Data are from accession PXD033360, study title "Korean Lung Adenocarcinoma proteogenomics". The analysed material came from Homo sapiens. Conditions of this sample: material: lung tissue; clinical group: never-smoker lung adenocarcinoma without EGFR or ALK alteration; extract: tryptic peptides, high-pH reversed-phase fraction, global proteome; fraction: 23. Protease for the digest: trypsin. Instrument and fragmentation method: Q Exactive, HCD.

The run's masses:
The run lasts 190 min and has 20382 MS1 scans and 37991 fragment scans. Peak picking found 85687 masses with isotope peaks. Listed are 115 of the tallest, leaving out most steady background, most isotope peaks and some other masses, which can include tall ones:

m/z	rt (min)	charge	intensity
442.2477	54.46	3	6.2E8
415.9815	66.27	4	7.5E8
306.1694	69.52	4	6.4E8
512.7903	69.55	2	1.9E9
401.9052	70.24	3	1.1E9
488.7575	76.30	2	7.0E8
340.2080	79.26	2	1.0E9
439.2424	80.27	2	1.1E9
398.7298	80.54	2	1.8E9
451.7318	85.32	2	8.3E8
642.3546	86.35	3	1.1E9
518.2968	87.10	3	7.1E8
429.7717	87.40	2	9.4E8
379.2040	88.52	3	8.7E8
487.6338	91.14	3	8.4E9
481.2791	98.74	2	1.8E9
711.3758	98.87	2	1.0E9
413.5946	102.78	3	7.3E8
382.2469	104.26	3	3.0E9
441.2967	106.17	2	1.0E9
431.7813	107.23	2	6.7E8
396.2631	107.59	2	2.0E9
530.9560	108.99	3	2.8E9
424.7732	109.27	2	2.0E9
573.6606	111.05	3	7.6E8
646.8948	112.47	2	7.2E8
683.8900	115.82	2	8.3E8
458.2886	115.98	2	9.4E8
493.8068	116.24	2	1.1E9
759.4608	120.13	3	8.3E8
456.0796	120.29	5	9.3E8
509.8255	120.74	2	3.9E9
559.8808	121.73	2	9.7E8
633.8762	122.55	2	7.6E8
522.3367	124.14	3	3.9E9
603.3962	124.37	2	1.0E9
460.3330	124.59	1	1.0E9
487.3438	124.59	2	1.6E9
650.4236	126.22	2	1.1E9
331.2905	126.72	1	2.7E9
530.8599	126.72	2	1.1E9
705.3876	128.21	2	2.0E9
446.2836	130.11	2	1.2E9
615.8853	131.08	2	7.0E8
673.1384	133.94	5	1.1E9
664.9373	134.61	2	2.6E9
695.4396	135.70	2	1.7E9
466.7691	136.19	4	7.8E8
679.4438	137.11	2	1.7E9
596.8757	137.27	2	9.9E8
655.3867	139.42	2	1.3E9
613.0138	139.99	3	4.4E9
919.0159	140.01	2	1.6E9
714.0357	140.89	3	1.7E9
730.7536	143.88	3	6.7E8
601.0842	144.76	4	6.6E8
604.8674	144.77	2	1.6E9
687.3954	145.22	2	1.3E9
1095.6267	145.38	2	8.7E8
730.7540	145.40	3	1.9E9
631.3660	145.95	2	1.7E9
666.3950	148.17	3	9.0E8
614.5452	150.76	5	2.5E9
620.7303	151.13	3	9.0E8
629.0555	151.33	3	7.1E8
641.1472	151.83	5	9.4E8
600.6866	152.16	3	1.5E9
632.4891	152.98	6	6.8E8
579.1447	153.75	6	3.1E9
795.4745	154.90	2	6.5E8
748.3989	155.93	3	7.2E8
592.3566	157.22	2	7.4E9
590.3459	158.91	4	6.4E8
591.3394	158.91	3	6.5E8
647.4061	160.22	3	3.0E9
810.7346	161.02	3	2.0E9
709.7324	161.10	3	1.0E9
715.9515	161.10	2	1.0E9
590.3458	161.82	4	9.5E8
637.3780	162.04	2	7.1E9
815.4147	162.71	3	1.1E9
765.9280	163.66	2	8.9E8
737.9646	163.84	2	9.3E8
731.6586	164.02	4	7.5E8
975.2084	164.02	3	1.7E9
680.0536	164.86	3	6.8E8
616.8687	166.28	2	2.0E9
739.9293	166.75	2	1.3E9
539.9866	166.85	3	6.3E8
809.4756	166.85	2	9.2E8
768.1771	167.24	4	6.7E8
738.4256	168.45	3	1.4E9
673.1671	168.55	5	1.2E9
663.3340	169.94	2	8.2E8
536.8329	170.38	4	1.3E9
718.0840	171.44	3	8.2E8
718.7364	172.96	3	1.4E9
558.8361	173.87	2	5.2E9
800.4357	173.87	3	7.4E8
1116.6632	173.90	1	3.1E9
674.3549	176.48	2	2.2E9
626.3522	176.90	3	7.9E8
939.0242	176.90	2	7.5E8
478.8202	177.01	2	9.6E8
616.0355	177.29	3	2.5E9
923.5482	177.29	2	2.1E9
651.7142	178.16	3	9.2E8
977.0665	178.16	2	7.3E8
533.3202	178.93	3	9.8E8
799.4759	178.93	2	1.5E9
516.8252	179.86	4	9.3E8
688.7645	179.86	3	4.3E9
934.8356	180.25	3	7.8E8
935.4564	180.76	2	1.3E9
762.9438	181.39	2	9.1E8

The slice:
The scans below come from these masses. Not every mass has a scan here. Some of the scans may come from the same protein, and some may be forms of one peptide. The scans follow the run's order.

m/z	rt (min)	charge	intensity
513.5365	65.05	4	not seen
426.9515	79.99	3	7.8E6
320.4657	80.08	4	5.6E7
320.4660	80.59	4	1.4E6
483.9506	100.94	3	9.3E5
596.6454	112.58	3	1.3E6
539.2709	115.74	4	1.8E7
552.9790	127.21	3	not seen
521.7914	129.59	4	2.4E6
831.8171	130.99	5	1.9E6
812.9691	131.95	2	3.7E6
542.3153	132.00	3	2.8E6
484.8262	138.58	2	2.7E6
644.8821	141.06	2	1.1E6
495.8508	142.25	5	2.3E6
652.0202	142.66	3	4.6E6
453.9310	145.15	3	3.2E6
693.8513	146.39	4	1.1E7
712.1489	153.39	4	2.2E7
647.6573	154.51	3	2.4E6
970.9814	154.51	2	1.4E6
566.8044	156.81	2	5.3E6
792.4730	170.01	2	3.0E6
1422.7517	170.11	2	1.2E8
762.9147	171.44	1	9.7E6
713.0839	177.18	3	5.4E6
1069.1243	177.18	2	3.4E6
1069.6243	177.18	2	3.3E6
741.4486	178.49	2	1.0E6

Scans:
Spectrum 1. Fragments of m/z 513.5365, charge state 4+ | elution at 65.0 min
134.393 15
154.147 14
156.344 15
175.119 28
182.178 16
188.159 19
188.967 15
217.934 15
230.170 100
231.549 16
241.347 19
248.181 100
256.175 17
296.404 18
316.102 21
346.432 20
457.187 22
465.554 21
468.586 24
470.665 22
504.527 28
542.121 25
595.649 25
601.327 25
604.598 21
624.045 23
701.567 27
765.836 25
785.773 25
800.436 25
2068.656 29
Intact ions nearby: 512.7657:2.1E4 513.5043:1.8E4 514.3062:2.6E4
Possible peptides: unassigned

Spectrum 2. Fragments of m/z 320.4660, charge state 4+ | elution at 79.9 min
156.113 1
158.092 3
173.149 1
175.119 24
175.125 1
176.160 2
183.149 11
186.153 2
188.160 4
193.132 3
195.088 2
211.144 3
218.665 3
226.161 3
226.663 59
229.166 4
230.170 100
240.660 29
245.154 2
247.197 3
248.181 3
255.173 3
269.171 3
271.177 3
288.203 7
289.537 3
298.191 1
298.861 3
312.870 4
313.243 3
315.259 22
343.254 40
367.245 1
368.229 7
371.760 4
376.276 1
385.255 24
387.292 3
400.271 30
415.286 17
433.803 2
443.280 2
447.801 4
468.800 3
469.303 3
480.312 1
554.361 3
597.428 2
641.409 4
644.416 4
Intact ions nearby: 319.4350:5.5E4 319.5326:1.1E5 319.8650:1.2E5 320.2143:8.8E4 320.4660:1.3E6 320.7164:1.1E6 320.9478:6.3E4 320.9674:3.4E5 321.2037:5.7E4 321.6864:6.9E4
Possible peptides:
- (tmt)-LHGK(tmt)PIR, near certain
Fragment ions:
y1 +R	175.119
y2 +I	288.203
y3 +P	385.255
y3^2+	193.132
y4^2+ +K(tmt)	371.760
y5^2+ +G	400.271
y6^2+ +H	468.800
y6^3+	312.870
b1 +(tmt)-L	343.254
b2 +H	480.312
b2^2+	240.660
b3^2+ +G	269.171
b4^2+ +K(tmt)	447.801
y1-17	158.092
y2-17	271.177
y3-18	367.245
y3-17	368.229
a1	315.259
internal-PI-28	183.149
internal-HG	195.088
internal-PI	211.144
internal-GK(tmt)-28	387.292
internal-GK(tmt)	415.286
tag ion	230.170
y6^2+ M+1	469.303

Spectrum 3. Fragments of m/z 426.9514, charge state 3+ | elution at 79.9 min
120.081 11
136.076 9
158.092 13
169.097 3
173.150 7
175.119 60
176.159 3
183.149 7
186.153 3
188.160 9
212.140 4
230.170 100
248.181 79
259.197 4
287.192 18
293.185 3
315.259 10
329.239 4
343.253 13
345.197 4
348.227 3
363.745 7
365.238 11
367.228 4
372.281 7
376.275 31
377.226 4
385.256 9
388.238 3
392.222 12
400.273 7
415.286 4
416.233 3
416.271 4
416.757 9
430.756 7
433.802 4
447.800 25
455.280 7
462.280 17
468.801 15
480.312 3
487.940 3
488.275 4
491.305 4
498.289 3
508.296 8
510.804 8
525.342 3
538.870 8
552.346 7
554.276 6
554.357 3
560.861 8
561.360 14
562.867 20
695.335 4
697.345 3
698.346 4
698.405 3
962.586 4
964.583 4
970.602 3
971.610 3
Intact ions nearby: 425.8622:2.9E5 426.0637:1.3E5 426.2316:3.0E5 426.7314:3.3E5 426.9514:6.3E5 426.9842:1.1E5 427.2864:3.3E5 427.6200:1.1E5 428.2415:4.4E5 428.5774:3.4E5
The same neutral mass as scan 2, in a different charge state and at about the same time. The peaks in common include scan 2's b1, b2, b4^2+, y1, y3, y5^2+ and y6^2+.
Possible peptides:
- (tmt)-LHGK(tmt)PIR, very likely
Fragment ions:
y1 +R	175.119
y3 +PI	385.256
y5^2+ +GK(tmt)	400.273
y6^2+ +H	468.801
b1 +(tmt)-L	343.253
b2 +H	480.312
b4^2+ +GK(tmt)	447.800
y1-17	158.092
a1	315.259
internal-HGK(tmt)	552.346
tag ion	230.170

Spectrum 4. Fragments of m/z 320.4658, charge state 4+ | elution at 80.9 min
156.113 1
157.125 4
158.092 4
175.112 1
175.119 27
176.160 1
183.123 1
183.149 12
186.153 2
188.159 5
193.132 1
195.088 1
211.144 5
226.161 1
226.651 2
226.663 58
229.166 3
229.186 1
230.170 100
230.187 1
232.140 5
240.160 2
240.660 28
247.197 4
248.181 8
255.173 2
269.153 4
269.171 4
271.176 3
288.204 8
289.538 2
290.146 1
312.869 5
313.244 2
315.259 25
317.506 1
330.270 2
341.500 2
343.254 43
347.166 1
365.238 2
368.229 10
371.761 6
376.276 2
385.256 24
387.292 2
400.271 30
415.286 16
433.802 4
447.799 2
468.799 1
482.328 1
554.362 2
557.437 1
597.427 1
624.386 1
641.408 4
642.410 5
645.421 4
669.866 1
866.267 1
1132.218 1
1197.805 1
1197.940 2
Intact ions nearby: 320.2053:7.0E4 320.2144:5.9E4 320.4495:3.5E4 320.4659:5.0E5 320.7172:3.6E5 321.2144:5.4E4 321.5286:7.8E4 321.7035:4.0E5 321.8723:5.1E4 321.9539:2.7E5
The same precursor as scan 2. Recurring here: scan 2's y1, y2, y3, y3^2+, y4^2+, y5^2+, y6^2+ and y6^3+.
Possible peptides:
- (tmt)-LHGK(tmt)PIR, near certain
Fragment ions:
y1 +R	175.119
y2 +I	288.204
y3 +P	385.256
y3^2+	193.132
y4^2+ +K(tmt)	371.761
y5^2+ +G	400.271
y6^2+ +H	468.799
y6^3+	312.869
b1 +(tmt)-L	343.254
b2^2+ +H	240.660
b3^2+ +G	269.171
b4^2+ +K(tmt)	447.799
y1-17	158.092
y2-17	271.176
y3-17	368.229
a1	315.259
internal-PI-28	183.149
internal-HG	195.088
internal-PI	211.144
internal-GK(tmt)-28	387.292
internal-GK(tmt)	415.286
tag ion	230.170

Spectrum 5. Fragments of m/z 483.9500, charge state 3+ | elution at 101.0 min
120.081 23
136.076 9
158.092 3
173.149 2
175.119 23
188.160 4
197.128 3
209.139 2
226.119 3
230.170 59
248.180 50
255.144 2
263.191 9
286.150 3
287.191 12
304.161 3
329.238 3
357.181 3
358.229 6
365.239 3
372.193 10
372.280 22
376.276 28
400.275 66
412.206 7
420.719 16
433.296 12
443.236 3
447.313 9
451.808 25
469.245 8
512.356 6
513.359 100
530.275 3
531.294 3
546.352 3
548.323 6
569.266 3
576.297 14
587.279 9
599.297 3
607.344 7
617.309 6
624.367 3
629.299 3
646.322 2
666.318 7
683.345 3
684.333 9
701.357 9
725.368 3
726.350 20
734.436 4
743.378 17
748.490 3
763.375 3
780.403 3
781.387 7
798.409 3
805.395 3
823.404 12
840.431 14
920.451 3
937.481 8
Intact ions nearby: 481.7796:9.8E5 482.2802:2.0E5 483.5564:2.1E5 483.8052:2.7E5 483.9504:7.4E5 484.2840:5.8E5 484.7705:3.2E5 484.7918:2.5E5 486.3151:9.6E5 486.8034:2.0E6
Possible peptides:
- (tmt)-GLLPPPGERER, near certain
Fragment ions:
y1 +R	175.119
y2 +E	304.161
y5 +GER	646.322
y6 +P	743.378
y6^2+	372.193
y7 +P	840.431
y7^2+	420.719
y8 +P	937.481
y8^2+	469.245
b1 +(tmt)-G	287.191
b2 +L	400.275
b3 +L	513.359
y1-17	158.092
y2-18	286.150
y3-17	443.236
y5-17	629.299
y6-18	725.368
y6-17	726.350
y7-17	823.404
y7-17^2+	412.206
y8-17	920.451
a2	372.280
internal-PGERE	569.266
internal-PPGERE	666.318
tag ion	230.170

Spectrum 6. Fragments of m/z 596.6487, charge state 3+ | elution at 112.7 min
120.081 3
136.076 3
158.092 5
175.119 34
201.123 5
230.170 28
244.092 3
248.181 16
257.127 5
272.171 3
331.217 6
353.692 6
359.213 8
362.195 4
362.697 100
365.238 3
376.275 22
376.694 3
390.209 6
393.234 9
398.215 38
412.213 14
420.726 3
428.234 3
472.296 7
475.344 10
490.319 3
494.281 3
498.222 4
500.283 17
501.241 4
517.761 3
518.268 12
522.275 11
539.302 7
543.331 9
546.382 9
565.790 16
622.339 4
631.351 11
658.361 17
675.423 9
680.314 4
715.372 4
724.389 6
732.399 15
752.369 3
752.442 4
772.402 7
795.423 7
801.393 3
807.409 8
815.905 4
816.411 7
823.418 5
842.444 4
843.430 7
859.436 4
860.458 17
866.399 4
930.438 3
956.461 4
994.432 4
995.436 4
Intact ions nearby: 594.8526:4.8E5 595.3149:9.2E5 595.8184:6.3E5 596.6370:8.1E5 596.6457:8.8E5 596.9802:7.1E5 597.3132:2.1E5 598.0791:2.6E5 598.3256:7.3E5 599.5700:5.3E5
Possible peptides:
- (tmt)-ELADNSC(cam)LRPIDR, near certain
Fragment ions:
y1 +R	175.119
y4 +PID	500.283
y9^2+	565.790
b1 +(tmt)-E	359.213
b2 +L	472.296
b3 +A	543.331
b4 +D	658.361
b5 +N	772.402
b6 +S	859.436
b12^2+	807.409
y1-17	158.092
y6-17	752.442
a1	331.217
tag ion	230.170

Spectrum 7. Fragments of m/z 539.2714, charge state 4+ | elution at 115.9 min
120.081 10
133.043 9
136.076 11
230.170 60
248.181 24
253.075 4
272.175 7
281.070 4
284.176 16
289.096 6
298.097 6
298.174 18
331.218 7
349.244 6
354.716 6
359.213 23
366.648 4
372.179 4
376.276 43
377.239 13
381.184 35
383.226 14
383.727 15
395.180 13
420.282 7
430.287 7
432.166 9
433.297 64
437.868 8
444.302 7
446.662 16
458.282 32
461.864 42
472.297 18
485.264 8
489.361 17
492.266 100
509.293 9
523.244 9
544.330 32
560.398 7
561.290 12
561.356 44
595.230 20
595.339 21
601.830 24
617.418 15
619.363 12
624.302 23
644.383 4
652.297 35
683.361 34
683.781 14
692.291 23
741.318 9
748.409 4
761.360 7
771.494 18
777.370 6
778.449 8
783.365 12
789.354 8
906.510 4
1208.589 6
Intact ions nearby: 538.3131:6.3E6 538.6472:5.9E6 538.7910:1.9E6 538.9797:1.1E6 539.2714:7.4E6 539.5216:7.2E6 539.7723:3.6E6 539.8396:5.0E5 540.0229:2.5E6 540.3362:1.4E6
Possible peptides:
- (tmt)-FDC(cam)HYC(cam)RDPLQGK(tmt), near certain
Fragment ions:
y1 +K(tmt)	376.276
y2 +G	433.297
y3 +Q	561.356
y5 +PL	771.494
y8^2+ +C(cam)RD	601.830
y9^2+ +Y	683.361
b1 +(tmt)-F	377.239
b2 +D	492.266
b3 +C(cam)	652.297
b4 +H	789.354
b4^2+	395.180
b8^2+	692.291
b8^3+	461.864
y3-17	544.330
b8-17^2+	683.781
a1	349.244
a3	624.302
a4	761.360
internal-C(cam)H	298.097
internal-C(cam)RD	432.166
internal-YC(cam)RD	595.230
immonium F	120.081
immonium C(cam)	133.043
immonium Y	136.076
tag ion	230.170

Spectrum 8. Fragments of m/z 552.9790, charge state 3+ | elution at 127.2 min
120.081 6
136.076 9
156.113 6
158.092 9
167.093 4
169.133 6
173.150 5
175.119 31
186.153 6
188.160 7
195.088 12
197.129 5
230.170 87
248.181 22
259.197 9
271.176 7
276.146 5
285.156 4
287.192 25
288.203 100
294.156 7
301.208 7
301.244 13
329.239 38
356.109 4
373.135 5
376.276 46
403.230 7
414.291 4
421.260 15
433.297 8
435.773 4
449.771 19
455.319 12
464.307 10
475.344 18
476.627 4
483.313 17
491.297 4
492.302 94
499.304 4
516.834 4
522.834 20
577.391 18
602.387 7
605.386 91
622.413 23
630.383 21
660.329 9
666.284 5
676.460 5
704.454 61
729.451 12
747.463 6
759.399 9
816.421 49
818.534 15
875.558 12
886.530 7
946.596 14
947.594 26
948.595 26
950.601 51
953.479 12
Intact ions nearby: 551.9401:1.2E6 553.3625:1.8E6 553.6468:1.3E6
Possible peptides:
- (tmt)-VYIVHGVQEDLR, near certain
Fragment ions:
y1 +R	175.119
y2 +L	288.203
y3 +D	403.230
y5 +QE	660.329
y6 +V	759.399
y7 +G	816.421
y8 +H	953.479
b1 +(tmt)-V	329.239
b2 +Y	492.302
b3 +I	605.386
b4 +V	704.454
b5^2+ +H	421.260
b6^2+ +G	449.771
b7^2+ +V	499.304
y1-17	158.092
y2-17	271.176
a1	301.244
a2	464.307
a3	577.391
a4	676.460
internal-HG-28	167.093
internal-HG	195.088
internal-GVQ	285.156
internal-VHG	294.156
internal-QED	373.135
immonium Y	136.076
tag ion	230.170

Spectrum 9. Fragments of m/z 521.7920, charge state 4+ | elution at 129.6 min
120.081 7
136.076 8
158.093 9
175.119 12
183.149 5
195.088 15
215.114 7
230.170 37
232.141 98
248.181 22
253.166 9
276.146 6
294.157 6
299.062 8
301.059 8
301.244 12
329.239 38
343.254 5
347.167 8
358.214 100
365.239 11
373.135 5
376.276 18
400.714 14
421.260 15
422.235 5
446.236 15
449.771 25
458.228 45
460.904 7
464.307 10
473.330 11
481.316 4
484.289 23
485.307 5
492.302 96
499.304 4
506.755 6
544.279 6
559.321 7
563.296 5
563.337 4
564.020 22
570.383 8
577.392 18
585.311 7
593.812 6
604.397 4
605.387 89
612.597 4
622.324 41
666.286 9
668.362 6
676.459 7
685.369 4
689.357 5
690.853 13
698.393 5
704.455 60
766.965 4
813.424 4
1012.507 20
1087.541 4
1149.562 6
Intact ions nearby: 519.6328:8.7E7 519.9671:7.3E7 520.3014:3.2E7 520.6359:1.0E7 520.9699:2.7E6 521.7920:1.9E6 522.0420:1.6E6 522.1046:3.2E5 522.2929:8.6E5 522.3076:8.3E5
Against scan 8, the neutral mass is about 427.22 Da heavier. Recurring here: that scan's b1, b2, b3, b4, b5^2+, b6^2+, b7^2+ and y1. Shifted by that mass: that scan's y5 to 1087.541 (y9 here).
Possible peptides:
- (tmt)-VYIVHGVQEDLRVDGR, near certain
Fragment ions:
y1 +R	175.119
y2 +G	232.141
y3 +D	347.167
y4 +V	446.236
y6^2+ +LR	358.214
y9 +QED	1087.541
y9^2+	544.279
y10^2+ +V	593.812
y11^2+ +G	622.324
y12^2+ +H	690.853
y12^3+	460.904
b1 +(tmt)-V	329.239
b2 +Y	492.302
b3 +I	605.387
b4 +V	704.455
b5^2+ +H	421.260
b6^2+ +G	449.771
b7^2+ +V	499.304
b8^2+ +Q	563.337
b10^2+ +ED	685.369
y1-17	158.093
y2-17	215.114
y5-17	585.311
y6-17	698.393
y7-17	813.424
a1	301.244
a2	464.307
a3	577.392
a4	676.459
internal-HG	195.088
internal-VHG	294.157
internal-QED	373.135
internal-DLRV	484.289
immonium Y	136.076
tag ion	230.170

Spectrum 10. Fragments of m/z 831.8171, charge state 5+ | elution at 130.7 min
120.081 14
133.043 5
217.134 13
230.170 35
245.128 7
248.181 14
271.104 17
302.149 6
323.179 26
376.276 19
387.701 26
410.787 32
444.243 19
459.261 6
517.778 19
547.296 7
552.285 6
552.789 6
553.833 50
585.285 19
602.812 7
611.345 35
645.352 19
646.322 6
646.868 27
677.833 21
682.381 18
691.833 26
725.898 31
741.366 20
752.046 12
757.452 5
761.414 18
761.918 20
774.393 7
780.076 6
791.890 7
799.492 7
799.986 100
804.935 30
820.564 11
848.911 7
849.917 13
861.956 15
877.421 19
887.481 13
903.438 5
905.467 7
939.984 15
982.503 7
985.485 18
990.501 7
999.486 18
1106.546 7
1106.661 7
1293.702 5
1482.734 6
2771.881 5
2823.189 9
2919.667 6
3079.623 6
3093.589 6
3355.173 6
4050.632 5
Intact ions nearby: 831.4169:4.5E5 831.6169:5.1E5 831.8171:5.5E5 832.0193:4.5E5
Possible peptides:
- (tmt)-RGSDELFSTC(cam)VTNGPFIM(ox)SSNSASAAN(deam)GNDSK(tmt)K(tmt) with an M+1 precursor, very likely
Fragment ions:
y1 +K(tmt)	376.276
y3 +SK(tmt)	820.564
y3^2+	410.787
y6 +GND	1106.661
y6^2+	553.833
y7^2+ +N(deam)	611.345
y8^2+ +A	646.868
y9^2+ +A	682.381
y10^2+ +S	725.898
y11^2+ +A	761.414
y12^2+ +S	804.935
y13^2+ +N	861.956
y14^2+ +S	905.467
b4	645.352
b4^2+	323.179
b5 +E	774.393
b5^2+	387.701
b6 +L	887.481
b6^2+	444.243
b7^2+ +F	517.778
b10^2+ +STC(cam)	691.833
b11^2+ +V	741.366
b12^2+ +T	791.890
b13^2+ +N	848.911
b14^2+ +G	877.421
b16^2+ +PF	999.486
y15-18^2+	939.984
b8-18^2+	552.285
b9-18^2+	602.812
internal-PF-28	217.134
internal-PF	245.128
internal-GPF	302.149
immonium F	120.081
immonium C(cam)	133.043
tag ion	230.170
b8-18^2+ M+1	552.789
y11^2+ M+1	761.918

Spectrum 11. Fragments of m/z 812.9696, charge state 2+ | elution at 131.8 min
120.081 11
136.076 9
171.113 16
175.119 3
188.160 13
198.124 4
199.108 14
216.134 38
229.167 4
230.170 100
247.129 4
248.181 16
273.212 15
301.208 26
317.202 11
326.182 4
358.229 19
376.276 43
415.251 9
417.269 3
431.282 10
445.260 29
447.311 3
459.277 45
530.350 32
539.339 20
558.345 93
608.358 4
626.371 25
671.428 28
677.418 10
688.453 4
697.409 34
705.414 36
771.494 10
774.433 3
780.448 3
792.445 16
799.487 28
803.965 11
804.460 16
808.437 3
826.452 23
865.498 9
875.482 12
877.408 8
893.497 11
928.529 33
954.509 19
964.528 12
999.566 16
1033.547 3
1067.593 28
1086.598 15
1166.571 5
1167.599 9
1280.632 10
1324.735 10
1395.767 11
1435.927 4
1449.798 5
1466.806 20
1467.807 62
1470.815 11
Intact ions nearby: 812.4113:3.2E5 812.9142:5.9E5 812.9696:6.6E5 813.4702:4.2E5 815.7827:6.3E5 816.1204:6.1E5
Possible peptides:
- (tmt)-AGTVLQEASYK(tmt), near certain
Fragment ions:
y1 +K(tmt)	376.276
y2 +Y	539.339
y3 +S	626.371
y4 +A	697.409
y5 +E	826.452
y6 +Q	954.509
y7 +L	1067.593
y10 +GTV	1324.735
b1 +(tmt)-A	301.208
b2 +G	358.229
b3 +T	459.277
b4 +V	558.345
b5 +L	671.428
b6 +Q	799.487
b7 +E	928.529
b8 +A	999.566
b9 +S	1086.598
y3-18	608.358
y5-18	808.437
a1	273.212
a3	431.282
a4	530.350
a6	771.494
parent-18^2+	803.965
parent-17^2+	804.460
immonium Y	136.076
tag ion	230.170

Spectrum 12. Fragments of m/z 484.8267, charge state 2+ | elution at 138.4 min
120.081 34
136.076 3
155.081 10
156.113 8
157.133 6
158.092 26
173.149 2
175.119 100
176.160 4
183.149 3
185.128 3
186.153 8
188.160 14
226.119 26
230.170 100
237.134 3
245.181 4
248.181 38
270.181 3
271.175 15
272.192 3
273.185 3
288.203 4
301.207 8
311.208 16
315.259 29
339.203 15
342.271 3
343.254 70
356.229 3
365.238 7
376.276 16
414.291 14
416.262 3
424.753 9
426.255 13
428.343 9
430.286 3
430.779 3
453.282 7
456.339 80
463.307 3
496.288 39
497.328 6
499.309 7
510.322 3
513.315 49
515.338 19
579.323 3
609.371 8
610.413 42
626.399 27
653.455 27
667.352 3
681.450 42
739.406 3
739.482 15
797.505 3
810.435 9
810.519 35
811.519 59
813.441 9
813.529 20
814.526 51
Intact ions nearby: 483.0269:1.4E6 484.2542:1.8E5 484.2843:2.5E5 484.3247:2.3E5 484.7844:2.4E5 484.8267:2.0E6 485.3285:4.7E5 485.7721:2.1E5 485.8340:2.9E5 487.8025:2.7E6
Possible peptides:
- (tmt)-LLPGALR, toss-up
- (tmt)-ILPGALR, toss-up
I/L variants: identical fragment masses.
Fragment ions, taking the likeliest candidate:
y1 +R	175.119
y2 +L	288.203
y4 +GA	416.262
y5 +P	513.315
y6 +L	626.399
b1 +(tmt)-L	343.254
b2 +L	456.339
b4 +PG	610.413
b5 +A	681.450
y1-17	158.092
y2-17	271.175
y5-17	496.288
y6-17	609.371
a1	315.259
a2	428.343
a5	653.455
internal-PG	155.081
internal-AL-28	157.133
internal-AL	185.128
internal-PGA	226.119
internal-LPGA	339.203
tag ion	230.170

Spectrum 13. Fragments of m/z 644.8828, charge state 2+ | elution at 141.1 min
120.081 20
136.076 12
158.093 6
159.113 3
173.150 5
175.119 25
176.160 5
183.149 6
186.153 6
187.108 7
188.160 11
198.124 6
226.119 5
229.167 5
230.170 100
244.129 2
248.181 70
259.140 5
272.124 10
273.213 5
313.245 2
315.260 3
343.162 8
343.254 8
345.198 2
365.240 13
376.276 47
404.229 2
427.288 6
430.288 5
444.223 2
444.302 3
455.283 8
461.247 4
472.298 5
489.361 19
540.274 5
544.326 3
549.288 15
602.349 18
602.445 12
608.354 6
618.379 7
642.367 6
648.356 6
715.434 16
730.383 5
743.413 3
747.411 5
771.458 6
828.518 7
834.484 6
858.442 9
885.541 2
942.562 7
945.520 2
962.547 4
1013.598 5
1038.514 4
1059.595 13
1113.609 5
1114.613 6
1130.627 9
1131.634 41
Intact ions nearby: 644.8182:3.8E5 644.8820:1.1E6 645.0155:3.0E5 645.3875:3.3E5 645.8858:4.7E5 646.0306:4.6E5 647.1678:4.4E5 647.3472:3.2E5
Possible peptides:
- (tmt)-PQFIIGGATR, near certain
Fragment ions:
y1 +R	175.119
y4 +GAT	404.229
y5 +G	461.247
y8 +FII	834.484
y9 +Q	962.547
b2 +(tmt)-PQ	455.283
b3 +F	602.349
b4 +I	715.434
b5 +I	828.518
b6 +G	885.541
b7 +G	942.562
b8 +A	1013.598
y1-17	158.093
y2-17	259.140
y5-17	444.223
y9-17	945.520
a2	427.288
immonium F	120.081
tag ion	230.170

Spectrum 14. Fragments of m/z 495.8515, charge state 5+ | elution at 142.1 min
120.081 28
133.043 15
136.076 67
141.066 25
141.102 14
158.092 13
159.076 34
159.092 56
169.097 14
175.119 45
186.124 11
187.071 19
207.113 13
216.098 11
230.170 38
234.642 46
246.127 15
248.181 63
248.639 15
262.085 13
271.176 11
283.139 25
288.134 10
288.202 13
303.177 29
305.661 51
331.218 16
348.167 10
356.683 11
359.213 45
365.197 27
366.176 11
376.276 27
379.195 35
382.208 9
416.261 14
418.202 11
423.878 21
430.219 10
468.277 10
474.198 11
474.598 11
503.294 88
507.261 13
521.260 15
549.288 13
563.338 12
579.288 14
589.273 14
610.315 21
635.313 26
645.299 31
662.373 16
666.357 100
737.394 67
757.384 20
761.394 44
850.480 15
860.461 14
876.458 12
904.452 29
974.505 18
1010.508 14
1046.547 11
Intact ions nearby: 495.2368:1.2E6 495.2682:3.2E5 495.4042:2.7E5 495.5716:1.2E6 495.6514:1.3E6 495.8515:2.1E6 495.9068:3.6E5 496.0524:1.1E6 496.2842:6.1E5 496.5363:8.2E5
Possible peptides:
- (tmt)-EHNFFHLDPANVVM(ox)FEQR, very likely
Fragment ions:
y1 +R	175.119
y2 +Q	303.177
y4 +FE	579.288
b1 +(tmt)-E	359.213
b2^2+ +H	248.639
b3 +N	610.315
b3^2+	305.661
b4 +F	757.384
b4^2+	379.195
b5 +F	904.452
b6^2+ +H	521.260
b8^2+ +LD	635.313
b8^3+	423.878
y1-17	158.092
y6-64	761.394
y7-64	860.461
y8-64	974.505
a1	331.218
a2	468.277
a5	876.458
internal-PAN	283.139
internal-HLD	366.176
internal-PANV	382.208
immonium F	120.081
tag ion	230.170

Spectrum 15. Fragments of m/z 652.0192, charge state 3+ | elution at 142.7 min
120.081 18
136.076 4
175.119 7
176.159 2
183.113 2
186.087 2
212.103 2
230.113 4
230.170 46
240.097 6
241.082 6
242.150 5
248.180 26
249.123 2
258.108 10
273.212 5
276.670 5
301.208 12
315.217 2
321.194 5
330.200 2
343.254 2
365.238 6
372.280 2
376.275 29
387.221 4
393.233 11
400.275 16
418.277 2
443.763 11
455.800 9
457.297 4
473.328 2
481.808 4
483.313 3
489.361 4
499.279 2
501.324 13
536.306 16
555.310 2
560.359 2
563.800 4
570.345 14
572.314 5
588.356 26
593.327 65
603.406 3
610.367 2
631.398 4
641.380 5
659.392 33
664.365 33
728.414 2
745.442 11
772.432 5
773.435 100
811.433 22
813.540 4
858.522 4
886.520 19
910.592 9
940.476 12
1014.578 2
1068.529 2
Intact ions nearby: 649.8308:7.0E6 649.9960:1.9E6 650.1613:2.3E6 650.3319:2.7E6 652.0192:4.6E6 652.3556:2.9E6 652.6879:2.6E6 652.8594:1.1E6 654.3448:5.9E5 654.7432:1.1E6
Possible peptides:
- (tmt)-AVTSANIQEFAGC(cam)K(tmt), near certain
Fragment ions:
y1 +K(tmt)	376.275
y2 +C(cam)	536.306
y3 +G	593.327
y4 +A	664.365
y5 +F	811.433
y6 +E	940.476
y7 +Q	1068.529
b1 +(tmt)-A	301.208
b2 +V	400.275
b3 +T	501.324
b4 +S	588.356
b5 +A	659.392
b6 +N	773.435
b7 +I	886.520
b8 +Q	1014.578
b3-18	483.313
b4-18	570.345
b5-18	641.380
a1	273.212
a2	372.280
a3	473.328
a4	560.359
a5	631.398
a6	745.442
a7	858.522
internal-AN	186.087
internal-QE-28	230.113
internal-QE-18	240.097
internal-IQ	242.150
internal-QE	258.108
immonium F	120.081
tag ion	230.170

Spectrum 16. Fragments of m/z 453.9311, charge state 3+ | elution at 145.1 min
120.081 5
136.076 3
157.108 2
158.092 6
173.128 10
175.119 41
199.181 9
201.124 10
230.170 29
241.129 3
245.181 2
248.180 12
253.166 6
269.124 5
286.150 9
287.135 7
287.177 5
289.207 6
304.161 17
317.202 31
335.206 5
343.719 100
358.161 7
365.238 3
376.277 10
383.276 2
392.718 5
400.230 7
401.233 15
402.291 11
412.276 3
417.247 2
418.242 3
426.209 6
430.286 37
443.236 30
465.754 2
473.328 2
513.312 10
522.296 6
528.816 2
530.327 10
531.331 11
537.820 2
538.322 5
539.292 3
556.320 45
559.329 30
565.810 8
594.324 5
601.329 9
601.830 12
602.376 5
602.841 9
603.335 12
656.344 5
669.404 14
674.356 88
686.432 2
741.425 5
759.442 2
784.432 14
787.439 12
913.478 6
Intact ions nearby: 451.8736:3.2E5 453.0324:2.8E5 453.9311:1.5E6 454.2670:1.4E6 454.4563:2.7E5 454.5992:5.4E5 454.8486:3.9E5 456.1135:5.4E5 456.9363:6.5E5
Possible peptides:
- (tmt)-SLEDLLRER, near certain
Fragment ions:
y1 +R	175.119
y2 +E	304.161
y4^2+ +LR	287.177
y5 +L	686.432
y5^2+	343.719
y6^2+ +D	401.233
y7^2+ +E	465.754
y8^2+ +L	522.296
b1 +(tmt)-S	317.202
b2 +L	430.286
b3 +E	559.329
b4 +D	674.356
b5 +L	787.439
b7^2+ +LR	528.816
y1-18	157.108
y1-17	158.092
y2-18	286.150
y2-17	287.135
y3-17	443.236
y4-17	556.320
y5-17	669.404
y5-17^2+	335.206
y6-17	784.432
y6-17^2+	392.718
y7-17	913.478
b2-18	412.276
b4-18	656.344
a1	289.207
a2	402.291
a3	531.331
a5	759.442
internal-LED	358.161
internal-LLR	383.276
tag ion	230.170

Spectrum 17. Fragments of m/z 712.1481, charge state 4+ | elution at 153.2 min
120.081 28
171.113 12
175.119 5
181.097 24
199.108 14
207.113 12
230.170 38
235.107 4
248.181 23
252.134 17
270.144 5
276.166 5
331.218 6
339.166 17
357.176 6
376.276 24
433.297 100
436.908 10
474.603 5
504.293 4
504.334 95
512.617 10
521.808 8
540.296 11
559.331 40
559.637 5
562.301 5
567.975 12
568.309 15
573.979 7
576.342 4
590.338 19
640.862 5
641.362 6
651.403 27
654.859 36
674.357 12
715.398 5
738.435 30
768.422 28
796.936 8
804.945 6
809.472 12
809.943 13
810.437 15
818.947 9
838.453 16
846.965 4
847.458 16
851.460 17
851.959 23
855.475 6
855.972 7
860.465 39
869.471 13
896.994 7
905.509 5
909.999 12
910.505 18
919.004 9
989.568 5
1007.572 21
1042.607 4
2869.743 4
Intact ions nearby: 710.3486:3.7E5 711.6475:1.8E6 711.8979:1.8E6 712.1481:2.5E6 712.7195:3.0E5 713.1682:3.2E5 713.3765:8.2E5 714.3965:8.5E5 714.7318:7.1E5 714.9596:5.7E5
Possible peptides:
- (tmt)-TIDDRIVHELNTTVPTASFAGK(tmt) with an M+2 precursor, near certain
Fragment ions:
y1 +K(tmt)	376.276
y2 +G	433.297
y3 +A	504.334
y4 +F	651.403
y5 +S	738.435
y6 +A	809.472
y8 +PT	1007.572
y8^2+	504.293
y21^3+	838.453
b1 +(tmt)-T	331.218
b3 +ID	559.331
b4 +D	674.357
b7 +RIV	1042.607
b7^2+	521.808
b8^2+ +H	590.338
b9^2+ +E	654.859
b9^3+	436.908
b10^3+ +L	474.603
b11^2+ +N	768.422
b11^3+	512.617
b12^2+ +T	818.947
b13^2+ +T	869.471
b14^2+ +V	919.004
y8-18	989.568
b12-18^2+	809.943
b12-17^2+	810.437
b13-18^2+	860.465
b14-18^2+	909.999
internal-PT-28	171.113
internal-PT-18	181.097
internal-PT	199.108
internal-SF-28	207.113
internal-SF	235.107
internal-PTA-18	252.134
internal-PTA	270.144
internal-ELN-18	339.166
internal-ELN	357.176
immonium F	120.081
tag ion	230.170
b14-18^2+ M+1	910.505

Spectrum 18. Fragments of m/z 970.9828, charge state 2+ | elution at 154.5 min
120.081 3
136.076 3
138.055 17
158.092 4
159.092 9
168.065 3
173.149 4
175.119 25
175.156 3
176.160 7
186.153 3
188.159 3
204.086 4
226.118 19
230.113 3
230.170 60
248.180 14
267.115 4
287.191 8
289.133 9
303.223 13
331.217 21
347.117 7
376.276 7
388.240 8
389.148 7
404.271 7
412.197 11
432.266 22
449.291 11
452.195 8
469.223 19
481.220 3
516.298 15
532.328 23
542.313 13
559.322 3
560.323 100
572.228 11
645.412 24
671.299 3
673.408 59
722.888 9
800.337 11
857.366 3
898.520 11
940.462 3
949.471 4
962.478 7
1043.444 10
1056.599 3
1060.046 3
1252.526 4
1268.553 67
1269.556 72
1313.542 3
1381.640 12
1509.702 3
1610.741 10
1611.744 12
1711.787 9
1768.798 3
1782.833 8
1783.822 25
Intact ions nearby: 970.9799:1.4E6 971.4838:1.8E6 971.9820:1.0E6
Possible peptides:
- (tmt)-TTQIPQWC(cam)VEYMR, near certain
Fragment ions:
y1 +R	175.119
y3 +YM	469.223
y6 +C(cam)VE	857.366
y7 +W	1043.444
y9 +PQ	1268.553
y10 +I	1381.640
y11 +Q	1509.702
y12 +T	1610.741
b1 +(tmt)-T	331.217
b2 +T	432.266
b3 +Q	560.323
b4 +I	673.408
b6 +PQ	898.520
y1-17	158.092
y2-17	289.133
y3-17	452.195
b3-18	542.313
a1	303.223
a2	404.271
a3	532.328
a4	645.412
internal-PQ	226.118
internal-TQ	230.113
internal-WC(cam)	347.117
internal-C(cam)VE	389.148
internal-PQW	412.197
internal-PQWC(cam)	572.228
internal-PQWC(cam)V	671.299
internal-PQWC(cam)VE	800.337
immonium Y	136.076
immonium W	159.092
tag ion	230.170
y9 M+1	1269.556
y12 M+1	1611.744

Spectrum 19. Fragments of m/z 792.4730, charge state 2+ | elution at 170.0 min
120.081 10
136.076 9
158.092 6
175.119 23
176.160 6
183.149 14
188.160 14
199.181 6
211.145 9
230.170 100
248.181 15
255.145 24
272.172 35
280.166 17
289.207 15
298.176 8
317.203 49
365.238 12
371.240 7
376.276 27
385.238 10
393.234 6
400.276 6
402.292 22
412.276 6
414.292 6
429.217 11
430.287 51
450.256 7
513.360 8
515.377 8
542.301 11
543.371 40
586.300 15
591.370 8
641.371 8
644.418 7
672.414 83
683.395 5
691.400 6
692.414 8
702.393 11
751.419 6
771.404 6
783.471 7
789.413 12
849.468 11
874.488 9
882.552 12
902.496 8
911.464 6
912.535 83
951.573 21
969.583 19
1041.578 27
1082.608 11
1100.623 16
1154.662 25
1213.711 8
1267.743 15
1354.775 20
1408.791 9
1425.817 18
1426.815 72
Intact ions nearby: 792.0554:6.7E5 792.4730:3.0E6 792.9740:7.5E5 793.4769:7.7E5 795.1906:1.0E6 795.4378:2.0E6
Possible peptides:
- (tmt)-SLIEPISMIVPR, near certain
Fragment ions:
y1 +R	175.119
y2 +P	272.172
y3 +V	371.240
y6 +SMI	702.393
y8 +PI	912.535
y9 +E	1041.578
y10 +I	1154.662
y11 +L	1267.743
b1 +(tmt)-S	317.203
b2 +L	430.287
b3 +I	543.371
b4 +E	672.414
b6 +PI	882.552
b7 +S	969.583
b8 +M	1100.623
b9 +I	1213.711
y1-17	158.092
y2-17	255.145
b2-18	412.276
b7-18	951.573
b8-18	1082.608
a1	289.207
a2	402.292
a3	515.377
a4	644.418
parent-18^2+	783.471
internal-PI-28	183.149
internal-PI	211.145
internal-PIS-18	280.166
internal-PIS	298.176
internal-PISM	429.217
internal-PISMI	542.301
internal-PISMIV	641.371
tag ion	230.170

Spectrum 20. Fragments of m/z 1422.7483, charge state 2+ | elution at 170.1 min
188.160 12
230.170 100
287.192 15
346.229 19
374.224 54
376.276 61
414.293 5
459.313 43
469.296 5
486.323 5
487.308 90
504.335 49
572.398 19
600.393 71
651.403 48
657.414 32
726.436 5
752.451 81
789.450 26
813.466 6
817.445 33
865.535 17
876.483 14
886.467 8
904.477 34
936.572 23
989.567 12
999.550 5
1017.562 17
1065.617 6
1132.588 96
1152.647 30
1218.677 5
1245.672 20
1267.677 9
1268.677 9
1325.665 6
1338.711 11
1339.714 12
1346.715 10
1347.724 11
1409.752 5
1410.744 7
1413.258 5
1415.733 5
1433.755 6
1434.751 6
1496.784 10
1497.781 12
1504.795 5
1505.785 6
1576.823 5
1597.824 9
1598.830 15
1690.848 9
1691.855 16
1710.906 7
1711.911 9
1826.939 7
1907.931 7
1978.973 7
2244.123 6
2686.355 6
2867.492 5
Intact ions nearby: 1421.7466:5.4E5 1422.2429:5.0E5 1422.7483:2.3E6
Possible peptides:
- (tmt)-GSLLGC(cam)SIDITSAADSEAITFQK(tmt) with an M+2 precursor, near certain
Fragment ions:
y1 +K(tmt)	376.276
y2 +Q	504.335
y3 +F	651.403
y4 +T	752.451
y5 +I	865.535
y6 +A	936.572
y7 +E	1065.617
y8 +S	1152.647
y9 +D	1267.677
y10 +A	1338.711
y11 +A	1409.752
y12 +S	1496.784
y13 +T	1597.824
y14 +I	1710.906
b1 +(tmt)-G	287.192
b2 +S	374.224
b3 +L	487.308
b4 +L	600.393
b5 +G	657.414
b6 +C(cam)	817.445
b7 +S	904.477
b8 +I	1017.562
b9 +D	1132.588
b10 +I	1245.672
b11 +T	1346.715
b12 +S	1433.755
b13 +A	1504.795
b15 +AD	1690.848
y2-18	486.323
b3-18	469.296
b7-18	886.467
b8-18	999.550
b12-18	1415.733
a2	346.229
a3	459.313
a4	572.398
a6	789.450
a7	876.483
a8	989.567
tag ion	230.170
y9 M+1	1268.677
y10 M+1	1339.714
b11 M+1	1347.724
y11 M+1	1410.744
b12 M+1	1434.751
y12 M+1	1497.781
y13 M+1	1598.830
b15 M+1	1691.855
y14 M+1	1711.911

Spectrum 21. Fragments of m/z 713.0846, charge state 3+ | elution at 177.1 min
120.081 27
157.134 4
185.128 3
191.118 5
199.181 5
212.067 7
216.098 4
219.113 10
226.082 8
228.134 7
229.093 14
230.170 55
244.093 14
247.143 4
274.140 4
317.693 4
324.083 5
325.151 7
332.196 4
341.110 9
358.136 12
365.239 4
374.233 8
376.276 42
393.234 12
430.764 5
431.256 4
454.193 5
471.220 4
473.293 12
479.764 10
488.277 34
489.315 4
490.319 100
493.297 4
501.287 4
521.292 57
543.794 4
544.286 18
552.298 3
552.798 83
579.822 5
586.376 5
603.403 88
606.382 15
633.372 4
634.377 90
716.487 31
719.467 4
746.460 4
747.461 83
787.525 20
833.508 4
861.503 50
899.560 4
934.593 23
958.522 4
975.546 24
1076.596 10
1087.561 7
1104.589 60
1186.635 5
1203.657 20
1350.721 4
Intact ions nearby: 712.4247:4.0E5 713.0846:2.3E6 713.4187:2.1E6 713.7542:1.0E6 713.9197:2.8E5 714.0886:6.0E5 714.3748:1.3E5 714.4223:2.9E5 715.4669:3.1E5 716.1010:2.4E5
Possible peptides:
- (tmt)-YQILNNEVFAILNK(tmt), near certain
Fragment ions:
y1 +K(tmt)	376.276
y2 +N	490.319
y3 +L	603.403
y4 +I	716.487
y5 +A	787.525
y6 +F	934.593
b1 +(tmt)-Y	393.234
b2 +Q	521.292
b3 +I	634.377
b4 +L	747.461
b5 +N	861.503
b6 +N	975.546
b7 +E	1104.589
b8 +V	1203.657
b9 +F	1350.721
y2-17	473.293
y3-17	586.376
b6-17	958.522
b7-17	1087.561
b8-17	1186.635
a1	365.239
a2	493.297
a3	606.382
a4	719.467
a5	833.508
a7	1076.596
internal-AI-28	157.134
internal-AI	185.128
internal-FA-28	191.118
internal-NE-28	216.098
internal-FA	219.113
internal-NE-18	226.082
internal-LN	228.134
internal-NN	229.093
internal-NE	244.093
internal-VF	247.143
internal-FAI	332.196
internal-NNE	358.136
internal-LNNE	471.220
immonium F	120.081
tag ion	230.170

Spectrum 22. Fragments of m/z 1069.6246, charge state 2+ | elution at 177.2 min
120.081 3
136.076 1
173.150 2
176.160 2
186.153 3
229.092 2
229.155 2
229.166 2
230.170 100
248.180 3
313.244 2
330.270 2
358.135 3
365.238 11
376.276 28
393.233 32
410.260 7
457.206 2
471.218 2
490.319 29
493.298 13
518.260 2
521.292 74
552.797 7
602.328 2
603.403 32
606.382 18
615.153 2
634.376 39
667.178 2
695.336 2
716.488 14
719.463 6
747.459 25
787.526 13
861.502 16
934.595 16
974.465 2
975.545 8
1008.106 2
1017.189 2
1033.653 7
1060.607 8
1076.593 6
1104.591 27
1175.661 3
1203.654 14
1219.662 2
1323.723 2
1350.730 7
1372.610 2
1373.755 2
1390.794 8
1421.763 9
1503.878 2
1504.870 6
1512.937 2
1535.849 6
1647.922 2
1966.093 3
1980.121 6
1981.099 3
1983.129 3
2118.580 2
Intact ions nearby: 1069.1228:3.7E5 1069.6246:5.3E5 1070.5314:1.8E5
Possible peptides:
- (tmt)-YQILNNEVFAILNK(tmt) with an M+1 precursor, near certain
Fragment ions:
y1 +K(tmt)	376.276
y2 +N	490.319
y3 +L	603.403
y4 +I	716.488
y5 +A	787.526
y6 +F	934.595
y7 +V	1033.653
y10 +NNE	1390.794
y11 +L	1503.878
b1 +(tmt)-Y	393.233
b2 +Q	521.292
b3 +I	634.376
b4 +L	747.459
b5 +N	861.502
b6 +N	975.545
b7 +E	1104.591
b8 +V	1203.654
b9 +F	1350.730
b10 +A	1421.763
b12 +IL	1647.922
y10-17	1373.755
a1	365.238
a2	493.298
a3	606.382
a4	719.463
a7	1076.593
a8	1175.661
parent-17^2+	1060.607
internal-NN	229.092
internal-NNE	358.135
internal-NNEV	457.206
internal-LNNE	471.218
immonium F	120.081
immonium Y	136.076
tag ion	230.170
y11 M+1	1504.870

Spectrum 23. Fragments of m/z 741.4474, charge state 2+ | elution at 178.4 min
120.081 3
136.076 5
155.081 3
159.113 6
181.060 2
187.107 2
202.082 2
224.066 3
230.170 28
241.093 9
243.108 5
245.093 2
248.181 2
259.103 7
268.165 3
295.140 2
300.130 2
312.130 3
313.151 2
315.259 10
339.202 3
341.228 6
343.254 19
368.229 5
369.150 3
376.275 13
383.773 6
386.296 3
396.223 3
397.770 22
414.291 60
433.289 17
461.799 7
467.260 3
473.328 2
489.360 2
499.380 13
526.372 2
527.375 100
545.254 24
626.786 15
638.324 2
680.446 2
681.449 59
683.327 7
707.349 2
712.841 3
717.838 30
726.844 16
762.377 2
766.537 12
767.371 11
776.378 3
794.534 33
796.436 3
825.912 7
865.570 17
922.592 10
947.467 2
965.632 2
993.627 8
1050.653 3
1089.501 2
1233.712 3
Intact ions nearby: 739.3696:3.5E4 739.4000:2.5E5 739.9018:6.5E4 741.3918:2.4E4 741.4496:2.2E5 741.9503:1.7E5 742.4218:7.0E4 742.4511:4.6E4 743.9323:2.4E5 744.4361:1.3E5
Possible peptides:
- (tmt)-IAIPGLAGAGNSVL, near certain
Fragment ions:
b1 +(tmt)-I	343.254
b2 +A	414.291
b3 +I	527.375
b5 +PG	681.449
b6 +L	794.534
b7 +A	865.570
b8 +G	922.592
b9 +A	993.627
b10 +G	1050.653
b12-18	1233.712
a1	315.259
a2	386.296
a3	499.380
a6	766.537
a9	965.632
internal-PG	155.081
internal-SV-28	159.113
internal-SV	187.107
internal-NS	202.082
internal-GNS-18	241.093
internal-AGN	243.108
internal-GNS	259.103
internal-IPG	268.165
internal-GAGN	300.130
internal-AIPG	339.202
internal-PGLAG	396.223
internal-PGLAGA	467.260
tag ion	230.170

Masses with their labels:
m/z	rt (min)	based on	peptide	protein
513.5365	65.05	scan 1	unassigned	-
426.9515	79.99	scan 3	(tmt)-LHGK(tmt)PIR	PTBP1
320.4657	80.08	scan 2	(tmt)-LHGK(tmt)PIR	PTBP1
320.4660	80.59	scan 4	(tmt)-LHGK(tmt)PIR	PTBP1
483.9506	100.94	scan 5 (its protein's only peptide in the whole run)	(tmt)-GLLPPPGERER	TTC9 (rests on one peptide)
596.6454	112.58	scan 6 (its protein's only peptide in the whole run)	(tmt)-ELADNSC(cam)LRPIDR	USP40 (rests on one peptide)
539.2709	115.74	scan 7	(tmt)-FDC(cam)HYC(cam)RDPLQGK(tmt)	FHL1 (or a close relative)
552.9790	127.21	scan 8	(tmt)-VYIVHGVQEDLR	EXOSC7
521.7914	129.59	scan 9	(tmt)-VYIVHGVQEDLRVDGR	EXOSC7
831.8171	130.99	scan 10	(tmt)-RGSDELFSTC(cam)VTNGPFIM(ox)SSNSASAAN(deam)GNDSK(tmt)K(tmt) with an M+1 precursor	PTBP1
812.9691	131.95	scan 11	(tmt)-AGTVLQEASYK(tmt)	CORO2A
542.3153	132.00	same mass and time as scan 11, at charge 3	(tmt)-AGTVLQEASYK(tmt)	CORO2A
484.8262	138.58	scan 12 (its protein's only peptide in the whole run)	(tmt)-LLPGALR (I or L uncertain)	ETNK2 (or a close relative) (rests on one peptide)
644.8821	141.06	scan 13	(tmt)-PQFIIGGATR	CAPN2
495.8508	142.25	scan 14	(tmt)-EHNFFHLDPANVVM(ox)FEQR	UAP1L1
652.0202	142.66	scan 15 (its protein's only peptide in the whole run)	(tmt)-AVTSANIQEFAGC(cam)K(tmt)	ERBB2 (rests on one peptide)
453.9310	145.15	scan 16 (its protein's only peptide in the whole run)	(tmt)-SLEDLLRER	TBCK (rests on one peptide)
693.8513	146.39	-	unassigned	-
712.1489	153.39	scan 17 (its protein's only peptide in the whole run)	(tmt)-TIDDRIVHELNTTVPTASFAGK(tmt) with an M+2 precursor	MIX23 (rests on one peptide)
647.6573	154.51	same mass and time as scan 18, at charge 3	(tmt)-TTQIPQWC(cam)VEYMR	DHX15
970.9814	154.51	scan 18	(tmt)-TTQIPQWC(cam)VEYMR	DHX15
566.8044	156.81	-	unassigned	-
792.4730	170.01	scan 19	(tmt)-SLIEPISMIVPR	CORO2A
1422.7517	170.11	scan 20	(tmt)-GSLLGC(cam)SIDITSAADSEAITFQK(tmt) with an M+2 precursor	CAPN2
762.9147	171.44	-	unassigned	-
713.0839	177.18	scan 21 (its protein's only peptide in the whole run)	(tmt)-YQILNNEVFAILNK(tmt)	CYFIP2 (rests on one peptide)
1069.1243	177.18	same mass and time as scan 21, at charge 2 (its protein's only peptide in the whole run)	(tmt)-YQILNNEVFAILNK(tmt)	CYFIP2 (rests on one peptide)
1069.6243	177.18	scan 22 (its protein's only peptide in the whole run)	(tmt)-YQILNNEVFAILNK(tmt) with an M+1 precursor	CYFIP2 (rests on one peptide)
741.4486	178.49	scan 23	(tmt)-IAIPGLAGAGNSVL	PTBP1

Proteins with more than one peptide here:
- Scans 2, 3, 4, 10 and 23: 3 peptides of Polypyrimidine tract-binding protein 1 (PTBP1, P26599). These scans cover residues 14-46, 352-365 and 425-431 of its 557 residues.
- Scans 8 and 9: 2 peptides of Exosome complex component RRP42 (EXOSC7, Q15024). These scans cover residues 12-27 of its 291 residues.
- Scans 11 and 19: 2 peptides of Coronin-2A (CORO2A, Q92828). These scans cover residues 211-221 and 348-359 of its 525 residues.
- Scans 13 and 20: 2 peptides of Calpain-2 catalytic subunit (CAPN2, P17655). These scans cover residues 85-94 and 235-257 of its 700 residues.